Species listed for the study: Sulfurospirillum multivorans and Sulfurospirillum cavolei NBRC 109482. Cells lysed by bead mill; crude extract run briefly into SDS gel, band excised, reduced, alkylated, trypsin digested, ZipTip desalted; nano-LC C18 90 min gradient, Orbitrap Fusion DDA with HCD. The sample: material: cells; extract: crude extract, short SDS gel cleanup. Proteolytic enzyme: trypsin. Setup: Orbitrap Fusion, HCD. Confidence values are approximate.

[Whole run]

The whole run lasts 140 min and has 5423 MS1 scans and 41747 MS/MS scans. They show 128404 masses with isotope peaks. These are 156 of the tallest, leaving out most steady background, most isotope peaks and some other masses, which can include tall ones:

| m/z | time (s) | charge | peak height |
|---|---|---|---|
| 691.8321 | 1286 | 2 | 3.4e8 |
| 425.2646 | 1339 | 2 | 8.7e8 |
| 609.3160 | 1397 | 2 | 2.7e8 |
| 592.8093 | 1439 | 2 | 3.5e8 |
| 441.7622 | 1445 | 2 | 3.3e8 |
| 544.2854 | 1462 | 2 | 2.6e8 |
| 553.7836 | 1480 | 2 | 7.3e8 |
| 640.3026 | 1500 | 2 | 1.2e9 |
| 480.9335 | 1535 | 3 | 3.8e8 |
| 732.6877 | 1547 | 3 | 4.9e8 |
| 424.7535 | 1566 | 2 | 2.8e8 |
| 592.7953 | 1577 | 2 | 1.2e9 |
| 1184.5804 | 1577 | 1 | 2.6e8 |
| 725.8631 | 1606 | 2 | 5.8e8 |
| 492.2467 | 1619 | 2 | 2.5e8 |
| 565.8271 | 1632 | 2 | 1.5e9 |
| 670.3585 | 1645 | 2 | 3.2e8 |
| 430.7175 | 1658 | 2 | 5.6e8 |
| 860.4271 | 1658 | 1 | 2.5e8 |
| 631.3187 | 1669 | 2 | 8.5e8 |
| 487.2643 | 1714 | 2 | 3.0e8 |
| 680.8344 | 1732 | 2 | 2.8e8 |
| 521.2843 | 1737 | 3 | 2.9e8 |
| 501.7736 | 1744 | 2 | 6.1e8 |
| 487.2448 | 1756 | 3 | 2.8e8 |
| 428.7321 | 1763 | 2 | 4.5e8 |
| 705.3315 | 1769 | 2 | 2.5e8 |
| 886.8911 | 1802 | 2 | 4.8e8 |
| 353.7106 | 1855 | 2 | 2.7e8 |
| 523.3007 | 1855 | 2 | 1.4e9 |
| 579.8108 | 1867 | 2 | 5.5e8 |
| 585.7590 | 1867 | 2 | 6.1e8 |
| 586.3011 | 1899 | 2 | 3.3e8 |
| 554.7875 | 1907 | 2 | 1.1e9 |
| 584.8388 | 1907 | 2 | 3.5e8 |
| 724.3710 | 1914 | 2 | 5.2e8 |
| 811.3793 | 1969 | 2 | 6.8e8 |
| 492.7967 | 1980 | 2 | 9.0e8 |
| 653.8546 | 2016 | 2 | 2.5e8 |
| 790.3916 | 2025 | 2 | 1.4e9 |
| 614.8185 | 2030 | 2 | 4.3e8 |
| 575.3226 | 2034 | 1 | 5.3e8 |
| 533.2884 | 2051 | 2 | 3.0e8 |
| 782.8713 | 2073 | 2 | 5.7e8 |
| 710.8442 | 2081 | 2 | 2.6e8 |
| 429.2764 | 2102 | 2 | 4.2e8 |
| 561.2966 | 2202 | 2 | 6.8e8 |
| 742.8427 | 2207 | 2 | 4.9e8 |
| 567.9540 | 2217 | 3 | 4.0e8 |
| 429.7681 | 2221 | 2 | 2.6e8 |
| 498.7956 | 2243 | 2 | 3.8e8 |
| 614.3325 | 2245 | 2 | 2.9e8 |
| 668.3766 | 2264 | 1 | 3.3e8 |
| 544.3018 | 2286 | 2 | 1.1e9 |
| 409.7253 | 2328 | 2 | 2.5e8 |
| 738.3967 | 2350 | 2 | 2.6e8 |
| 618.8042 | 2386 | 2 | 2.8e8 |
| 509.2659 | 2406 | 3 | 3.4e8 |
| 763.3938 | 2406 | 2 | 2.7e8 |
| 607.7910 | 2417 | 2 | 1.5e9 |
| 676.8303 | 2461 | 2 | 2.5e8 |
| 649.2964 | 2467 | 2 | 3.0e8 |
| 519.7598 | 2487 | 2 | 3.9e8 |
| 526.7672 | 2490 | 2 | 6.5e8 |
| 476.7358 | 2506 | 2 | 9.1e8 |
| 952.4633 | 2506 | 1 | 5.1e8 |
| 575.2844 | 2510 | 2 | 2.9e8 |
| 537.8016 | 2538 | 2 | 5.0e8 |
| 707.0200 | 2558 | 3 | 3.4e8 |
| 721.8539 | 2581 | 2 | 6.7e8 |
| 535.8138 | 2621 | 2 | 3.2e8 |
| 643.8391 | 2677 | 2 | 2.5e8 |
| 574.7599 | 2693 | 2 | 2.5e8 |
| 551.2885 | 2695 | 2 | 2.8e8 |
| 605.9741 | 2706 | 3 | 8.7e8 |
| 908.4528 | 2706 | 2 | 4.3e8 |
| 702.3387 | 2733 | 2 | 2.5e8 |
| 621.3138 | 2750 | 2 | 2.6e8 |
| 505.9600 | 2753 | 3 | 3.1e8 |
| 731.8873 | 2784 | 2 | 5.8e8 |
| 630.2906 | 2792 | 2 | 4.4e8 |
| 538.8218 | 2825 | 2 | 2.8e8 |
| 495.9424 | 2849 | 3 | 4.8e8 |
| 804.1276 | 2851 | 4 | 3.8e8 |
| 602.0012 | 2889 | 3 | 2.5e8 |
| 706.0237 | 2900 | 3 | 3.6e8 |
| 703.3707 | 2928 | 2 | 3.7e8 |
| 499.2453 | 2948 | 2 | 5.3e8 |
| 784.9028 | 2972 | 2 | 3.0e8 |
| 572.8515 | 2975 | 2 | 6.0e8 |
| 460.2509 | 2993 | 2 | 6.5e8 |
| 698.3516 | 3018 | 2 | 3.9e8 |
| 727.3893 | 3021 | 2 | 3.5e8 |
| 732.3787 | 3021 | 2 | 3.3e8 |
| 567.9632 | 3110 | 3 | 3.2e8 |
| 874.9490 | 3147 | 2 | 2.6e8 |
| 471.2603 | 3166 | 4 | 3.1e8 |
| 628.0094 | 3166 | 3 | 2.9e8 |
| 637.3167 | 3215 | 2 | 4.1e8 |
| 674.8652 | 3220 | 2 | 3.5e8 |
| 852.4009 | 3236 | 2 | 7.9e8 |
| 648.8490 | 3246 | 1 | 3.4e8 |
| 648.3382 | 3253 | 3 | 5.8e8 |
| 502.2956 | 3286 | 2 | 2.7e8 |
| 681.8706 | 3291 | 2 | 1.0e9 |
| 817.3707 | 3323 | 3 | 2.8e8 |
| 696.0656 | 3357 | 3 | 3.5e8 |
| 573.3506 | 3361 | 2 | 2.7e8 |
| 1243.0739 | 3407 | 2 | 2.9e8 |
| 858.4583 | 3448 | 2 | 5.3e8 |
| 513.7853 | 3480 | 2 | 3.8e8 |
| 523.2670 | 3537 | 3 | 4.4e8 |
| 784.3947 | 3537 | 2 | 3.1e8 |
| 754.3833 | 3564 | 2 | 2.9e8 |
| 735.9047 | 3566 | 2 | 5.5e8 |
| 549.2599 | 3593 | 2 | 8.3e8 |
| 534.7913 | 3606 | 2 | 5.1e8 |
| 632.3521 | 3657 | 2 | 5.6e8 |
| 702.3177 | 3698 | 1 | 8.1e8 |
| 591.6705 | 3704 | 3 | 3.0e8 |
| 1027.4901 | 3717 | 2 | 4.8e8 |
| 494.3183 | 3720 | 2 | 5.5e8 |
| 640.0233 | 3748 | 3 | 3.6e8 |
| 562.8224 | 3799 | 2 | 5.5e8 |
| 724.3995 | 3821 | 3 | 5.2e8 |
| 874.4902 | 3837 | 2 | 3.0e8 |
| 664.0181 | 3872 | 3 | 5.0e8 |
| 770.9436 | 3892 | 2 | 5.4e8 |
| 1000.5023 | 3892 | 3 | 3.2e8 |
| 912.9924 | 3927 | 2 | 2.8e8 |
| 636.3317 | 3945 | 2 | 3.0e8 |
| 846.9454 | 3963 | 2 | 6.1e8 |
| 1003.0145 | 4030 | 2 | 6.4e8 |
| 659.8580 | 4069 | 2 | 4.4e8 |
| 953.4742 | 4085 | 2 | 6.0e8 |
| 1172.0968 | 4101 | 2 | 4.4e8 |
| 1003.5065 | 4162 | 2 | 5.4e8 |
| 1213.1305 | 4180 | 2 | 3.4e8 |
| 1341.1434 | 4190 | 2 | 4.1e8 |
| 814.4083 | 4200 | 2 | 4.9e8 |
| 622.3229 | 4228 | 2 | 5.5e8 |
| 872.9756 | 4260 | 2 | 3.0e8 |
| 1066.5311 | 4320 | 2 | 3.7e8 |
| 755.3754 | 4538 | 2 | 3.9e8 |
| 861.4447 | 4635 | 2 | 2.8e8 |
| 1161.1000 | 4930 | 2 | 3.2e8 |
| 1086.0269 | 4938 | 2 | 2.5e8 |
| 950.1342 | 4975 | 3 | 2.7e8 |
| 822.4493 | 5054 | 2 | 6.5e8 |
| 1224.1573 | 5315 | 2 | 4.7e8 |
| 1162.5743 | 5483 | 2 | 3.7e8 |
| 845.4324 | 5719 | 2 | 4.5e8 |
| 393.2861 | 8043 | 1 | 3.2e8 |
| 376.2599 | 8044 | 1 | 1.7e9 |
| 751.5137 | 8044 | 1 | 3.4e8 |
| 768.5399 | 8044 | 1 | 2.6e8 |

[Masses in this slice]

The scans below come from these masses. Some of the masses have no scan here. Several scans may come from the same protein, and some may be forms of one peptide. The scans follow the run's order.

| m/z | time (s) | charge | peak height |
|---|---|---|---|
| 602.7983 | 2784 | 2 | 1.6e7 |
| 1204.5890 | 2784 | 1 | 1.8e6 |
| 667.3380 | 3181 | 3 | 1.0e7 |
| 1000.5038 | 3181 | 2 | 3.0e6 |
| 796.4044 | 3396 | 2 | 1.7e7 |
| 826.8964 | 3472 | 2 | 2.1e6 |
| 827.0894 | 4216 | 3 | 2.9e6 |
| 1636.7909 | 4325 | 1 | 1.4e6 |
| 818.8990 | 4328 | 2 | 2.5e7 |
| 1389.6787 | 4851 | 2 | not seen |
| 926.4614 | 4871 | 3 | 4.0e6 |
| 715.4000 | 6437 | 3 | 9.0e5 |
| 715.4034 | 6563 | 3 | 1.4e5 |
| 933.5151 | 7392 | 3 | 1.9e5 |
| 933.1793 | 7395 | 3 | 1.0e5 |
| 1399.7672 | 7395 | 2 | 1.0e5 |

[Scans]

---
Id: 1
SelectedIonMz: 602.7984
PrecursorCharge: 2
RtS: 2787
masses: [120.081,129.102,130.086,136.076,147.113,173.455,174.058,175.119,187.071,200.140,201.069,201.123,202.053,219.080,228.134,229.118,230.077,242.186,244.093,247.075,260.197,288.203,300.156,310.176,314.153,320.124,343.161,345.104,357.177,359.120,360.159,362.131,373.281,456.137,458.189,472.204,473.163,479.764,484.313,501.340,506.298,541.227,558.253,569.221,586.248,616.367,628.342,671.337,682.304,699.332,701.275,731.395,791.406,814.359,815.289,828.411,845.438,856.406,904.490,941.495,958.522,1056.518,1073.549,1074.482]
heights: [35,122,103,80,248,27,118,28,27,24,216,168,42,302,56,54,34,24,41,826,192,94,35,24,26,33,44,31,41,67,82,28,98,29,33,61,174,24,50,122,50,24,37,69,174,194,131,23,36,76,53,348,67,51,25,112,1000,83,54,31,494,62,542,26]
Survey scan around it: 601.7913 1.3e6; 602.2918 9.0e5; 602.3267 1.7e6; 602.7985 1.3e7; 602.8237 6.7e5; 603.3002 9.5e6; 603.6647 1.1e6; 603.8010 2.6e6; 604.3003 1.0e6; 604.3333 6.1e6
What each peak is: 147.11 (y1+ +K), 260.20 (y2+ +L), 373.28 (y3+ +I), 501.34 (y4+ +Q), 616.37 (y5+ +D), 731.40 (y6+ +D), 845.44 (y7+ +N), 958.52 (y8+ +I), 479.76 (y8++), 1073.55 (y9+ +D), 247.08 (b2+ +MD), 360.16 (b3+ +I), 129.10 (y1-H2O+), 130.09 (y1-NH3+), 242.19 (y2-H2O+), 484.31 (y4-NH3+), 828.41 (y7-NH3+), 941.50 (y8-NH3+), 1056.52 (y9-NH3+), 815.29 (b7-NH3+), 219.08 (a2+), 200.14 (internal-IN-CO), 201.12 (internal-DI-CO), 228.13 (internal-IN), 229.12 (internal-DI), 230.08 (internal-ND), 244.09 (internal-DQ), 343.16 (internal-DIN), 345.10 (internal-NDD), 357.18 (internal-DQI), 359.12 (internal-DDQ), 458.19 (internal-DIND), 472.20 (internal-DDQI), 473.16 (internal-NDDQ)
Putative peptide: MDINDDQILK (99%)

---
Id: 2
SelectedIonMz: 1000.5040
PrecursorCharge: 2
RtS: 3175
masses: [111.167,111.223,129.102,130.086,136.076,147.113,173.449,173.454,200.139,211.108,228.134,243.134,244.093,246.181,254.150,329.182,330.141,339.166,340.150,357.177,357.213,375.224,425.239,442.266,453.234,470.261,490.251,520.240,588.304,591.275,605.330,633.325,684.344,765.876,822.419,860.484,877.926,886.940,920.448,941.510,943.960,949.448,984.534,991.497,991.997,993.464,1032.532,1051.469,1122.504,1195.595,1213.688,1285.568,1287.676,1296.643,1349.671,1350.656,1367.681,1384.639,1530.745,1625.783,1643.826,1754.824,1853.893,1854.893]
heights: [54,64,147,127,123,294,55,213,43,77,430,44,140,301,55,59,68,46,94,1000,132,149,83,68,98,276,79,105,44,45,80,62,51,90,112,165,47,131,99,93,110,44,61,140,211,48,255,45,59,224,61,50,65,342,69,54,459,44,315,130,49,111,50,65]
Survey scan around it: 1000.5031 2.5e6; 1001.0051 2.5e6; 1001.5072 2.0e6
What each peak is: 147.11 (y1+ +K), 246.18 (y2+ +V), 375.22 (y3+ +E), 490.25 (y4+ +D), 860.48 (y7+ +RLT), 1032.53 (y9+ +GD), 1195.60 (y10+ +Y), 1367.68 (y12+ +AT), 684.34 (y12++), 1530.75 (y13+ +Y), 765.88 (y13++), 1643.83 (y14+ +L), 822.42 (y14++), 886.94 (y15++ +E), 943.96 (y16++ +N), 228.13 (b2+ +LN), 357.18 (b3+ +E), 470.26 (b4+ +L), 633.33 (b5+ +Y), 1625.78 (b14+), 1754.82 (b15+ +E), 1853.89 (b16+ +V), 129.10 (y1-H2O+), 130.09 (y1-NH3+), 357.21 (y3-H2O+), 1349.67 (y12-H2O+), 1350.66 (y12-NH3+), 211.11 (b2-NH3+), 339.17 (b3-H2O+), 340.15 (b3-NH3+), 453.23 (b4-NH3+), 1122.50 (b10-H2O+), 200.14 (a2+), 329.18 (a3+), 442.27 (a4+), 605.33 (a5+), 991.50 (prec-H2O++), 992.00 (prec-NH3++), 243.13 (internal-EL), 244.09 (internal-NE), 520.24 (internal-NELY), 136.08 (imm. Y), 1854.89 (b16+ iso1)
Putative peptide: LNELYATYGDRLTDEVK (99%)

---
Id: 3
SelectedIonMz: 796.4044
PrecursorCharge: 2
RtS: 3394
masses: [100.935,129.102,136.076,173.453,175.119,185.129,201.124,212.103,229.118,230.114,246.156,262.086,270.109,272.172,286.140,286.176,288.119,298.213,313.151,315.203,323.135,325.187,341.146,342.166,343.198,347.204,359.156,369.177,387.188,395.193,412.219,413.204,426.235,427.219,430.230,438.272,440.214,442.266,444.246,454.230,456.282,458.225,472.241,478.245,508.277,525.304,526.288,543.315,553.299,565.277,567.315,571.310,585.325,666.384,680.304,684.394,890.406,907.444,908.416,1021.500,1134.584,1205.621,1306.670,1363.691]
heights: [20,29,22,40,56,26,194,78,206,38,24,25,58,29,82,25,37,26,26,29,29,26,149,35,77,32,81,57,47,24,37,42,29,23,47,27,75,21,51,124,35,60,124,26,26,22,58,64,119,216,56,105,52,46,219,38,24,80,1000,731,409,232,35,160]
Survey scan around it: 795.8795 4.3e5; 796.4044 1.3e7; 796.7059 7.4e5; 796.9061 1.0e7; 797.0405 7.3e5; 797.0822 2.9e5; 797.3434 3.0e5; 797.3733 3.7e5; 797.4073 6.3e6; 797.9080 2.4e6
What each peak is: 175.12 (y1+ +R), 246.16 (y2+ +A), 347.20 (y3+ +T), 478.25 (y4+ +M), 565.28 (y5+ +S), 680.30 (y6+ +D), 908.42 (y8+ +LD), 1021.50 (y9+ +I), 1134.58 (y10+ +L), 1205.62 (y11+ +A), 1306.67 (y12+ +T), 1363.69 (y13+ +G), 229.12 (b2+ +VE), 286.14 (b3+ +G), 387.19 (b4+ +T), 458.23 (b5+ +A), 571.31 (b6+ +L), 684.39 (b7+ +I), 890.41 (y8-H2O+), 369.18 (b4-H2O+), 440.21 (b5-H2O+), 553.30 (b6-H2O+), 666.38 (b7-H2O+), 201.12 (a2+), 430.23 (a5+), 543.32 (a6+), 185.13 (internal-AL), 212.10 (internal-GTA-H2O), 230.11 (internal-GTA), 270.11 (internal-EGT-H2O), 286.18 (internal-TAL), 288.12 (internal-EGT), 298.21 (internal-ALI), 343.20 (internal-GTAL), 359.16 (internal-EGTA)
Putative peptide: VEGTALILDDSMTAR (99%)

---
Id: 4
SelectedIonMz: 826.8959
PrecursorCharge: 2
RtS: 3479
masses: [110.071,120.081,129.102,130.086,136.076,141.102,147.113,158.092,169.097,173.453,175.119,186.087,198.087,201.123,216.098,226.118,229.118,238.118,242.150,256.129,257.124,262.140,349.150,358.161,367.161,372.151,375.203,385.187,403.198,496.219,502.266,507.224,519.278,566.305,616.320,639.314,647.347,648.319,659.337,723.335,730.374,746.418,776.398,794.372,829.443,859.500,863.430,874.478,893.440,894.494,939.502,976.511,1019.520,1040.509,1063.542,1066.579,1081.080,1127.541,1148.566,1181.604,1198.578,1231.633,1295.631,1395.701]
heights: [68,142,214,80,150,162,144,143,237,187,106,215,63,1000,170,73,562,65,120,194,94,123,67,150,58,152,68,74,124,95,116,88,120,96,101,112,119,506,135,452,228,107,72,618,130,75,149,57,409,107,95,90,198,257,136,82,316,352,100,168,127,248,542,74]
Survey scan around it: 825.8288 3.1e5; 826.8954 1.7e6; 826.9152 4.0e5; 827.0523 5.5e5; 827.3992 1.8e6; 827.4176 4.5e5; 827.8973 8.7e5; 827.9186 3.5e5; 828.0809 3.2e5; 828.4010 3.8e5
What each peak is: 147.11 (y1+ +K), 262.14 (y2+ +D), 519.28 (y5+ +GSL), 723.34 (y7+ +GM(+15.99)), 794.37 (y8+ +A), 893.44 (y9+ +V), 1040.51 (y10+ +F), 1127.54 (y11+ +S), 1198.58 (y12+ +A), 1295.63 (y13+ +P), 648.32 (y13++), 229.12 (b2+ +DI), 358.16 (b3+ +E), 129.10 (y1-H2O+), 130.09 (y1-NH3+), 659.34 (y7-CH4SO+), 730.37 (y8-CH4SO+), 829.44 (y9-CH4SO+), 976.51 (y10-CH4SO+), 1063.54 (y11-CH4SO+), 1231.63 (y13-CH4SO+), 616.32 (y13-CH4SO++), 639.31 (y13-H2O++), 201.12 (a2+), 141.10 (internal-PA-CO), 169.10 (internal-PA), 238.12 (internal-PAS-H2O), 256.13 (internal-PAS), 375.20 (internal-FVAG), 403.20 (internal-PASF), 502.27 (internal-PASFV), 120.08 (imm. F)
Putative peptide: DIEPASFVAGM(+15.99)GSLDK (99%)

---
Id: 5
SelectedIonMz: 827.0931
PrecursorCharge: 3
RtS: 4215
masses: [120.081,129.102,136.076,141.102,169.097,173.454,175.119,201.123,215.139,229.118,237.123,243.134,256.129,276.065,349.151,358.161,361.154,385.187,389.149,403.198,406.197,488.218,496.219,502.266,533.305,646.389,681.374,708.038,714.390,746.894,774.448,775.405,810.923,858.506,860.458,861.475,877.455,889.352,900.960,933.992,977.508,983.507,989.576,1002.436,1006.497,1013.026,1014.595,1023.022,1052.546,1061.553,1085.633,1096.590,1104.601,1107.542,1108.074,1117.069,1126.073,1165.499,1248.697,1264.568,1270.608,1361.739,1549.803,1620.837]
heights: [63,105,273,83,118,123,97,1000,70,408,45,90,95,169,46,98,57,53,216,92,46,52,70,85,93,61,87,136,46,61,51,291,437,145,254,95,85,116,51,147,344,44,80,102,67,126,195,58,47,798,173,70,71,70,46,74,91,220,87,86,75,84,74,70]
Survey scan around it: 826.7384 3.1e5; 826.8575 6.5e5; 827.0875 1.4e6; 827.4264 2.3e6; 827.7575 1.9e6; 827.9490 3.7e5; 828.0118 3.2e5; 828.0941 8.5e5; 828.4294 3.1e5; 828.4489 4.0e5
Relative to scan 4, this peptide measures about 826.48 Da heavier. Shared peaks include that scan's b2+ and b3+. Moved by the same mass, divided by the ion's charge: scan 4's y7+ to 1549.80 (y15+ here), y8+ to 1620.84 (y16+ here), y13++ to 1061.55 (y21++ here).
What each peak is: 175.12 (y1+ +R), 533.31 (y5+), 646.39 (y6+ +I), 774.45 (y7+ +Q), 861.48 (y8+ +S), 989.58 (y9+ +K), 1104.60 (y10+ +D), 1361.74 (y13+ +GSL), 681.37 (y13++), 746.89 (y14++ +M), 1549.80 (y15+ +G), 775.41 (y15++), 1620.84 (y16+ +A), 810.92 (y16++), 860.46 (y17++ +V), 933.99 (y18++ +F), 977.51 (y19++ +S), 1013.03 (y20++ +A), 1061.55 (y21++ +P), 708.04 (y21+++), 1126.07 (y22++ +E), 229.12 (b2+ +DI), 358.16 (b3+ +E), 1052.55 (y21-H2O++), 1117.07 (y22-H2O++), 201.12 (a2+), 141.10 (internal-PA-CO), 169.10 (internal-PA), 215.14 (internal-IT), 243.13 (internal-IE), 256.13 (internal-PAS), 403.20 (internal-PASF), 502.27 (internal-PASFV), 120.08 (imm. F)
Putative peptide: DIEPASFVAGMGSLDKSQITGVTR (90%)

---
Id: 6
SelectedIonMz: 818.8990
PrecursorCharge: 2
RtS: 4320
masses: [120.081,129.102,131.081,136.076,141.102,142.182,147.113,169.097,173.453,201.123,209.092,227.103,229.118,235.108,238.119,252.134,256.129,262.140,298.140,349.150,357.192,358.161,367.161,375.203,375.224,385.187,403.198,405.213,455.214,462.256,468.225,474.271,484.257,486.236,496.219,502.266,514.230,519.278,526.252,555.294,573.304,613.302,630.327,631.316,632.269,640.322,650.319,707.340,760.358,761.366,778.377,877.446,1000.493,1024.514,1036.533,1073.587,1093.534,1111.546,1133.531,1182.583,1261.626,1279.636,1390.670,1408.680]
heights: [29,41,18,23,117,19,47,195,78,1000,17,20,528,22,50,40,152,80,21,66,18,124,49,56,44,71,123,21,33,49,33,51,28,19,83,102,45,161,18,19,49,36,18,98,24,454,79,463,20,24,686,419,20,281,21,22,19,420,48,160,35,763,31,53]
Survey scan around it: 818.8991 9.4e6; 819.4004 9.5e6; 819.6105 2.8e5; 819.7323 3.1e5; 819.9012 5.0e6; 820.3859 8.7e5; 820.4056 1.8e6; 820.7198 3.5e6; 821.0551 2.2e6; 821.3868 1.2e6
Compared with scan 4, this peptide measures about 15.99 Da lighter. Shared peaks include scan 4's b2+, b3+, y1+, y2+ and y5+. Shifted by that mass: that scan's y7+ to 707.34, y8+ to 778.38, y9+ to 877.45, y10+ to 1024.51, y11+ to 1111.55.
What each peak is: 147.11 (y1+ +K), 262.14 (y2+ +D), 375.22 (y3+ +L), 462.26 (y4+ +S), 519.28 (y5+ +G), 650.32 (y6+ +M), 707.34 (y7+ +G), 778.38 (y8+ +A), 877.45 (y9+ +V), 1024.51 (y10+ +F), 1111.55 (y11+ +S), 1182.58 (y12+ +A), 1279.64 (y13+ +P), 640.32 (y13++), 1408.68 (y14+ +E), 229.12 (b2+ +DI), 358.16 (b3+ +E), 455.21 (b4+ +P), 526.25 (b5+ +A), 760.36 (b7+ +SF), 129.10 (y1-H2O+), 1093.53 (y11-H2O+), 1261.63 (y13-H2O+), 631.32 (y13-H2O++), 1390.67 (y14-H2O+), 201.12 (a2+), 141.10 (internal-PA-CO), 169.10 (internal-PA), 209.09 (internal-EP-H2O), 227.10 (internal-EP), 235.11 (internal-SF), 238.12 (internal-PAS-H2O), 256.13 (internal-PAS), 298.14 (internal-EPA), 375.20 (internal-FVAG), 403.20 (internal-PASF), 405.21 (internal-ASFV), 502.27 (internal-PASFV), 573.30 (internal-PASFVA), 120.08 (imm. F)
Putative peptide: DIEPASFVAGMGSLDK (99%)

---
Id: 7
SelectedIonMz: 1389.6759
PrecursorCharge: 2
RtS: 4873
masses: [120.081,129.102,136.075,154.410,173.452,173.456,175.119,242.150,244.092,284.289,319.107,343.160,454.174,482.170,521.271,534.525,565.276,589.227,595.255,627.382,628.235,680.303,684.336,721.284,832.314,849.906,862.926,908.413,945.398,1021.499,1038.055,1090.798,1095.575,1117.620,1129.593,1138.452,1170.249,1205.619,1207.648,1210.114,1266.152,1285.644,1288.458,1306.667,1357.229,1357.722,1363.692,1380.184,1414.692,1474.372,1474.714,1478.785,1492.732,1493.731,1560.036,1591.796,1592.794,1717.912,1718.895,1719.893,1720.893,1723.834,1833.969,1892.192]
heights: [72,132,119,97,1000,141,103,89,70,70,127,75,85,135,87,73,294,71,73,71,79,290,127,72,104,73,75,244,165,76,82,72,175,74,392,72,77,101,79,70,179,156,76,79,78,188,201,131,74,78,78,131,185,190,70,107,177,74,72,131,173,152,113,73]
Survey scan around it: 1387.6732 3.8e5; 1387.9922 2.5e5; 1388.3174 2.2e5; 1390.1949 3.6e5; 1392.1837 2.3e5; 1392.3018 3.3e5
What each peak is: 175.12 (y1+ +R), 565.28 (y5+), 680.30 (y6+ +D), 908.41 (y8+ +LD), 1021.50 (y9+ +I), 1205.62 (y11+ +AL), 1306.67 (y12+ +T), 1363.69 (y13+ +G), 1492.73 (y14+ +E), 1591.80 (y15+ +V), 1719.89 (y16+ +K), 1266.15 (y23++), 589.23 (b5+), 832.31 (b7+ +DQ), 945.40 (b8+ +I), 1285.64 (b11+ +LKV), 1414.69 (b12+ +E), 1474.71 (y14-H2O+), 1380.18 (prec-H2O++), 343.16 (internal-DIN), 1493.73 (y14+ iso1), 1592.79 (y15+ iso1), 1720.89 (y16+ iso1)
Putative peptide: MDINDDQILKVEGTALILDDSMTAR as its M+1 isotope (90%)

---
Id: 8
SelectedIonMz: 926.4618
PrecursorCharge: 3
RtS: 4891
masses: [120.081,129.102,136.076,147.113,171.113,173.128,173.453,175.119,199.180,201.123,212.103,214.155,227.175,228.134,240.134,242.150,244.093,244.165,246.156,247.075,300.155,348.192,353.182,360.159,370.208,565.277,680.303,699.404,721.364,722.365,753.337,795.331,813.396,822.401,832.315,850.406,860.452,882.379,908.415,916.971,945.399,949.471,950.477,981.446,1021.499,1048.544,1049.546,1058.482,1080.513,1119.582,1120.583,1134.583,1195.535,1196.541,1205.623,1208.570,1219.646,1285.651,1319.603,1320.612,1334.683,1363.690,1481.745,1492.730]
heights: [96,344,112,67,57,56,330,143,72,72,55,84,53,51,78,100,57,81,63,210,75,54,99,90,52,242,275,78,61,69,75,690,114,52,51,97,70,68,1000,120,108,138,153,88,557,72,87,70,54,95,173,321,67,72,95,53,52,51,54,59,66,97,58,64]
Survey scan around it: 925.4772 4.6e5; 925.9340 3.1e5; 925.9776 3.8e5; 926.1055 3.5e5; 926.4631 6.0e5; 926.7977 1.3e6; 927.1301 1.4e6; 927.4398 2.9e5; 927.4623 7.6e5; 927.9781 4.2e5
Compared with scan 3, this peptide measures about 1185.57 Da heavier. Recurring here: scan 3's y2+, y5+, y6+, y8+, y9+, y10+, y11+ and y13+.
What each peak is: 175.12 (y1+ +R), 246.16 (y2+ +A), 565.28 (y5+ +SMT), 680.30 (y6+ +D), 795.33 (y7+ +D), 908.42 (y8+ +L), 1021.50 (y9+ +I), 1134.58 (y10+ +L), 1205.62 (y11+ +A), 1363.69 (y13+ +GT), 1492.73 (y14+ +E), 860.45 (y16++ +KV), 247.08 (b2+ +MD), 360.16 (b3+ +I), 832.32 (b7+), 945.40 (b8+ +I), 1058.48 (b9+ +L), 1285.65 (b11+ +KV), 822.40 (b15++), 1049.55 (b19++), 813.40 (b15-H2O++), 199.18 (internal-IL-CO), 227.18 (internal-IL), 228.13 (internal-IN), 244.09 (internal-DQ)
Putative peptide: MDINDDQILKVEGTALILDDSMTAR (99%)
Likely co-fragmented peptide: QIQFDVAVVEGGDVFAR [z=2] - 242.15 (b2+), 370.21 (b3+), 721.36 (y7+), 850.41 (y8+), 949.47 (y9+), 1048.54 (y10+), 1119.58 (y11+)

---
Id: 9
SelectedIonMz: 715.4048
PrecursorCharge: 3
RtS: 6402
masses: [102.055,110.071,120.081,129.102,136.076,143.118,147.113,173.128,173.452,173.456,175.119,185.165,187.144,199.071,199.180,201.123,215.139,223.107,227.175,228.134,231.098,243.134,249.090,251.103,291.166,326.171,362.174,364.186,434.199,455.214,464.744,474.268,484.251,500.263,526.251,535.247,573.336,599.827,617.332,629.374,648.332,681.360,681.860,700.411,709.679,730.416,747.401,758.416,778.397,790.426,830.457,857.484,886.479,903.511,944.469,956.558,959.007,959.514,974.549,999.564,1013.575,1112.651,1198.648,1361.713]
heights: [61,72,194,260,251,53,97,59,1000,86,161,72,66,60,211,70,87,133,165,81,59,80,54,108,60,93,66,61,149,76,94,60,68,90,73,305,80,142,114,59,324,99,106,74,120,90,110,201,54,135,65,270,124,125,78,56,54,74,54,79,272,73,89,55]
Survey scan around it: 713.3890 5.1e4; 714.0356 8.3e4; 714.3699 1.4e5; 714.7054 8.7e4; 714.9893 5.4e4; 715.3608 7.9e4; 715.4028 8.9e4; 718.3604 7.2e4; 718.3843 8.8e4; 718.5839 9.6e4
What each peak is: 147.11 (y1+ +K), 484.25 (y4+ +HEA), 886.48 (y8+), 999.56 (y9+ +I), 1112.65 (y10+ +L), 959.51 (y17++), 227.18 (b2+ +II), 129.10 (y1-H2O+), 201.12 (y2-NH3+), 199.18 (a2+), 102.06 (imm. E), 110.07 (imm. H), 120.08 (imm. F)
Putative peptide: IIITEFSDILIGFVVHEAK (90%)
Likely co-fragmented peptide: TM(+15.99)LLAAIESALGVVNAVDIAR [z=3] - 175.12 (y1+), 249.09 (b2+), 362.17 (b3+), 474.27 (y4+), 573.34 (y5+), 617.33 (b6+), 730.42 (b7+), 758.42 (y7+), 857.48 (y8+), 956.56 (y9+), 1013.58 (y10+)

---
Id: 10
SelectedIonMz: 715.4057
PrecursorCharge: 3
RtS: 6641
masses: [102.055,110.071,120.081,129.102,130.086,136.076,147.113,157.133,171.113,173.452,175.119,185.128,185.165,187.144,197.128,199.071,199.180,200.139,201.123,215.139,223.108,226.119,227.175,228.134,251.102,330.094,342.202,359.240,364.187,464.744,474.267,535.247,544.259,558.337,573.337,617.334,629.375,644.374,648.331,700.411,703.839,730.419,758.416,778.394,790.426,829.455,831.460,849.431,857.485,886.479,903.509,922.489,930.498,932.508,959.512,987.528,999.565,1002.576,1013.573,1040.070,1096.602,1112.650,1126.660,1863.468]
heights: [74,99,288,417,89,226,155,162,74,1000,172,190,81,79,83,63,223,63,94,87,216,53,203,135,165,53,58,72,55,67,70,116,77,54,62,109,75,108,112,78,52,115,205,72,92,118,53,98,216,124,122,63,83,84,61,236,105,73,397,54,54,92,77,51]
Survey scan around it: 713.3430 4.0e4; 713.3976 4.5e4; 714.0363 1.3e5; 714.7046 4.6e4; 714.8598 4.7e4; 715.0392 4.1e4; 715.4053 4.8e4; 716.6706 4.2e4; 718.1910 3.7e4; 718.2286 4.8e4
Same precursor as scan 9, but 4 min later. The peaks in common include that scan's b2+, y1+, y8+, y9+, y10+ and y17++.
What each peak is: 147.11 (y1+ +K), 829.46 (y7+), 886.48 (y8+ +G), 999.57 (y9+ +I), 1112.65 (y10+ +L), 959.51 (y17++), 227.18 (b2+ +II), 129.10 (y1-H2O+), 130.09 (y1-NH3+), 200.14 (y2-H2O+), 201.12 (y2-NH3+), 199.18 (a2+), 102.06 (imm. E), 110.07 (imm. H), 120.08 (imm. F)
Putative peptide: IIITEFSDILIGFVVHEAK (90%)
Likely co-fragmented peptide: SYLIDLNYDITEAANIGVR [z=3] - 175.12 (y1+), 251.10 (b2+), 364.19 (b3+), 558.34 (y5+), 629.38 (y6+), 700.41 (y7+), 930.50 (y9+)

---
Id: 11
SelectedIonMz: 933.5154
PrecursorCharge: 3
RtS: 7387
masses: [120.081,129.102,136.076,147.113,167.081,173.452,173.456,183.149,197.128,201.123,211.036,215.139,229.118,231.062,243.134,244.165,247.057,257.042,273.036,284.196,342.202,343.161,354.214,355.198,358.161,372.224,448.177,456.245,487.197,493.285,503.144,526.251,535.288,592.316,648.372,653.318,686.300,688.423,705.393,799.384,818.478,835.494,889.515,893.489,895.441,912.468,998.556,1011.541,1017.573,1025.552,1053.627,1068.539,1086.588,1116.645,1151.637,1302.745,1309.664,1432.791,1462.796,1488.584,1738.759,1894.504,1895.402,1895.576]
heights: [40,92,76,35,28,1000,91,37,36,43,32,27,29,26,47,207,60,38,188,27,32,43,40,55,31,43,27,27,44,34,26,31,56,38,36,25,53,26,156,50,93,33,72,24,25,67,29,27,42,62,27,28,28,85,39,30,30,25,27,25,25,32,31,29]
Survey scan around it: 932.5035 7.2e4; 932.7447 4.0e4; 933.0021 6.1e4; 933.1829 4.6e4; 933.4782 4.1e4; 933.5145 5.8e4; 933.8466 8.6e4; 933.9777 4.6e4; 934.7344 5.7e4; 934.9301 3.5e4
What each peak is: 147.11 (y1+ +K), 244.17 (y2+ +P), 372.22 (y3+ +Q), 535.29 (y4+ +Y), 648.37 (y5+ +I), 705.39 (y6+ +G), 818.48 (y7+ +L), 889.52 (y8+ +A), 1017.57 (y9+ +Q), 1116.65 (y10+ +V), 1302.75 (y12+ +SV), 243.13 (b2+ +IE), 686.30 (b6+), 799.38 (b7+ +L), 912.47 (b8+ +L), 1025.55 (b9+ +I), 129.10 (y1-H2O+), 354.21 (y3-H2O+), 355.20 (y3-NH3+), 895.44 (b8-NH3+), 215.14 (a2+), 284.20 (internal-LGI), 342.20 (internal-ILD), 358.16 (internal-DLE), 136.08 (imm. Y)
Putative peptide: IENDDVLLILDLESVVQALGIYQPK as its M+1 isotope (99%)

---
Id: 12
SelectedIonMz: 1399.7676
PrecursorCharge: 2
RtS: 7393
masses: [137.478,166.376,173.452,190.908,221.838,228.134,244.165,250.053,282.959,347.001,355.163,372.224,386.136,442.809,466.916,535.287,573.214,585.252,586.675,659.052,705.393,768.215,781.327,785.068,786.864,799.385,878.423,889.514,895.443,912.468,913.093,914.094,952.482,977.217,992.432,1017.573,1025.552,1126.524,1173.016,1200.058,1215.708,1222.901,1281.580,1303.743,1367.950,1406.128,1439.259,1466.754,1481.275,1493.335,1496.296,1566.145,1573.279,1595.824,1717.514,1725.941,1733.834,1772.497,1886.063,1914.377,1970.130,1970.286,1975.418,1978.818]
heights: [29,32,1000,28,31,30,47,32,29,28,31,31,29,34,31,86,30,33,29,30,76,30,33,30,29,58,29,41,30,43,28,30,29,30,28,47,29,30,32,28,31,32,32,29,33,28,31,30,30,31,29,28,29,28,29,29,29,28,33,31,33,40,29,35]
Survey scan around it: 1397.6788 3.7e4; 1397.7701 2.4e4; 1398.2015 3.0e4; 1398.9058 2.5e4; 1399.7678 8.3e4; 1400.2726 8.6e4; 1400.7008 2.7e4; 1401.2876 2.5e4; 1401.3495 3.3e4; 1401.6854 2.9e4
What each peak is: 244.17 (y2+ +PK), 372.22 (y3+ +Q), 535.29 (y4+ +Y), 705.39 (y6+ +GI), 889.51 (y8+ +AL), 1017.57 (y9+ +Q), 1215.71 (y11+ +VV), 1886.06 (y17+), 799.39 (b7+), 912.47 (b8+ +L), 1025.55 (b9+ +I), 895.44 (b8-NH3+)
Putative peptide: IENDDVLLILDLESVVQALGIYQPK as its M+1 isotope (90%)

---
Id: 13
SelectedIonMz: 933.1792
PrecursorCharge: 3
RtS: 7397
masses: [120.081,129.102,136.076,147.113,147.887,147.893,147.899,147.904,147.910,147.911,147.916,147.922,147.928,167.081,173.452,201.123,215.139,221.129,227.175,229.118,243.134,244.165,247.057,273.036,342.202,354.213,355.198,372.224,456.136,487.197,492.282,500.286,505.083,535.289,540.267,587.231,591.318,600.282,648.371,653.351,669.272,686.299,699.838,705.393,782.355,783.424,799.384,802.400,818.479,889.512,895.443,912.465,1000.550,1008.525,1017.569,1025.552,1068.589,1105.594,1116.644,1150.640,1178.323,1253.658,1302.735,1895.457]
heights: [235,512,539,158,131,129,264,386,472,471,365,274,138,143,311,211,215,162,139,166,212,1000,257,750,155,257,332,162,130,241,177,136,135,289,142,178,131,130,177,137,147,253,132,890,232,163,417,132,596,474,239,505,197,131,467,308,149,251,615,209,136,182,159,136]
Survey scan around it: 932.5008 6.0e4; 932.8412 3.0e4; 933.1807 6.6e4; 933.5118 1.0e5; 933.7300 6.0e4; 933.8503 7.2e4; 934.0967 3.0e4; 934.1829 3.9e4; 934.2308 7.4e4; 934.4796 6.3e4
What each peak is: 147.11 (y1+ +K), 244.17 (y2+ +P), 372.22 (y3+ +Q), 535.29 (y4+ +Y), 648.37 (y5+ +I), 705.39 (y6+ +G), 818.48 (y7+ +L), 889.51 (y8+ +A), 1017.57 (y9+ +Q), 1116.64 (y10+ +V), 1302.74 (y12+ +SV), 243.13 (b2+ +IE), 587.23 (b5+ +NDD), 686.30 (b6+ +V), 799.38 (b7+ +L), 912.47 (b8+ +L), 1025.55 (b9+ +I), 1253.66 (b11+ +LD), 129.10 (y1-H2O+), 354.21 (y3-H2O+), 355.20 (y3-NH3+), 1000.55 (y9-NH3+), 669.27 (b6-NH3+), 782.36 (b7-NH3+), 895.44 (b8-NH3+), 1008.53 (b9-NH3+), 215.14 (a2+), 201.12 (internal-LD-CO), 227.18 (internal-LL), 229.12 (internal-LD), 342.20 (internal-ILD), 136.08 (imm. Y)
Putative peptide: IENDDVLLILDLESVVQALGIYQPK (99%)

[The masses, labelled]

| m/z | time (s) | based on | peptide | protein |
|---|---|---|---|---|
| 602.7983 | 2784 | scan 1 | MDINDDQILK | cheV |
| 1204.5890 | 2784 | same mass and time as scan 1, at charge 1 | MDINDDQILK | cheV |
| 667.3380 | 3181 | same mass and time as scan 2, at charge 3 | LNELYATYGDRLTDEVK | cheV |
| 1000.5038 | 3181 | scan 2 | LNELYATYGDRLTDEVK | cheV |
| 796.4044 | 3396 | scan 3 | VEGTALILDDSMTAR | cheV |
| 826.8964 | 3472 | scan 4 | DIEPASFVAGM(+15.99)GSLDK | cheV |
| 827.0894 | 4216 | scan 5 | DIEPASFVAGMGSLDKSQITGVTR | cheV |
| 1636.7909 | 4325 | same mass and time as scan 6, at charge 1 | DIEPASFVAGMGSLDK | cheV |
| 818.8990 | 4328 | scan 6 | DIEPASFVAGMGSLDK | cheV |
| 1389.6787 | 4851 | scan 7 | MDINDDQILKVEGTALILDDSMTAR as its M+1 isotope | cheV |
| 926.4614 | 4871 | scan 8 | MDINDDQILKVEGTALILDDSMTAR | cheV |
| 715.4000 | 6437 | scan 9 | IIITEFSDILIGFVVHEAK | cheV |
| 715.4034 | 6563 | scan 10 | IIITEFSDILIGFVVHEAK | cheV |
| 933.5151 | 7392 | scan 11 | IENDDVLLILDLESVVQALGIYQPK as its M+1 isotope | cheV |
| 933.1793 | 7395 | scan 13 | IENDDVLLILDLESVVQALGIYQPK | cheV |
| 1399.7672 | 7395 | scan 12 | IENDDVLLILDLESVVQALGIYQPK as its M+1 isotope | cheV |

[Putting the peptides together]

- Scans 1, 2, 3, 4, 5, 6, 7, 8, 9, 10, 11, 12 and 13: 8 peptides of Chemotaxis protein CheV (cheV, A0AA86E1B3). These scans cover residues 94-112, 121-194 and 221-237 of its 316 residues.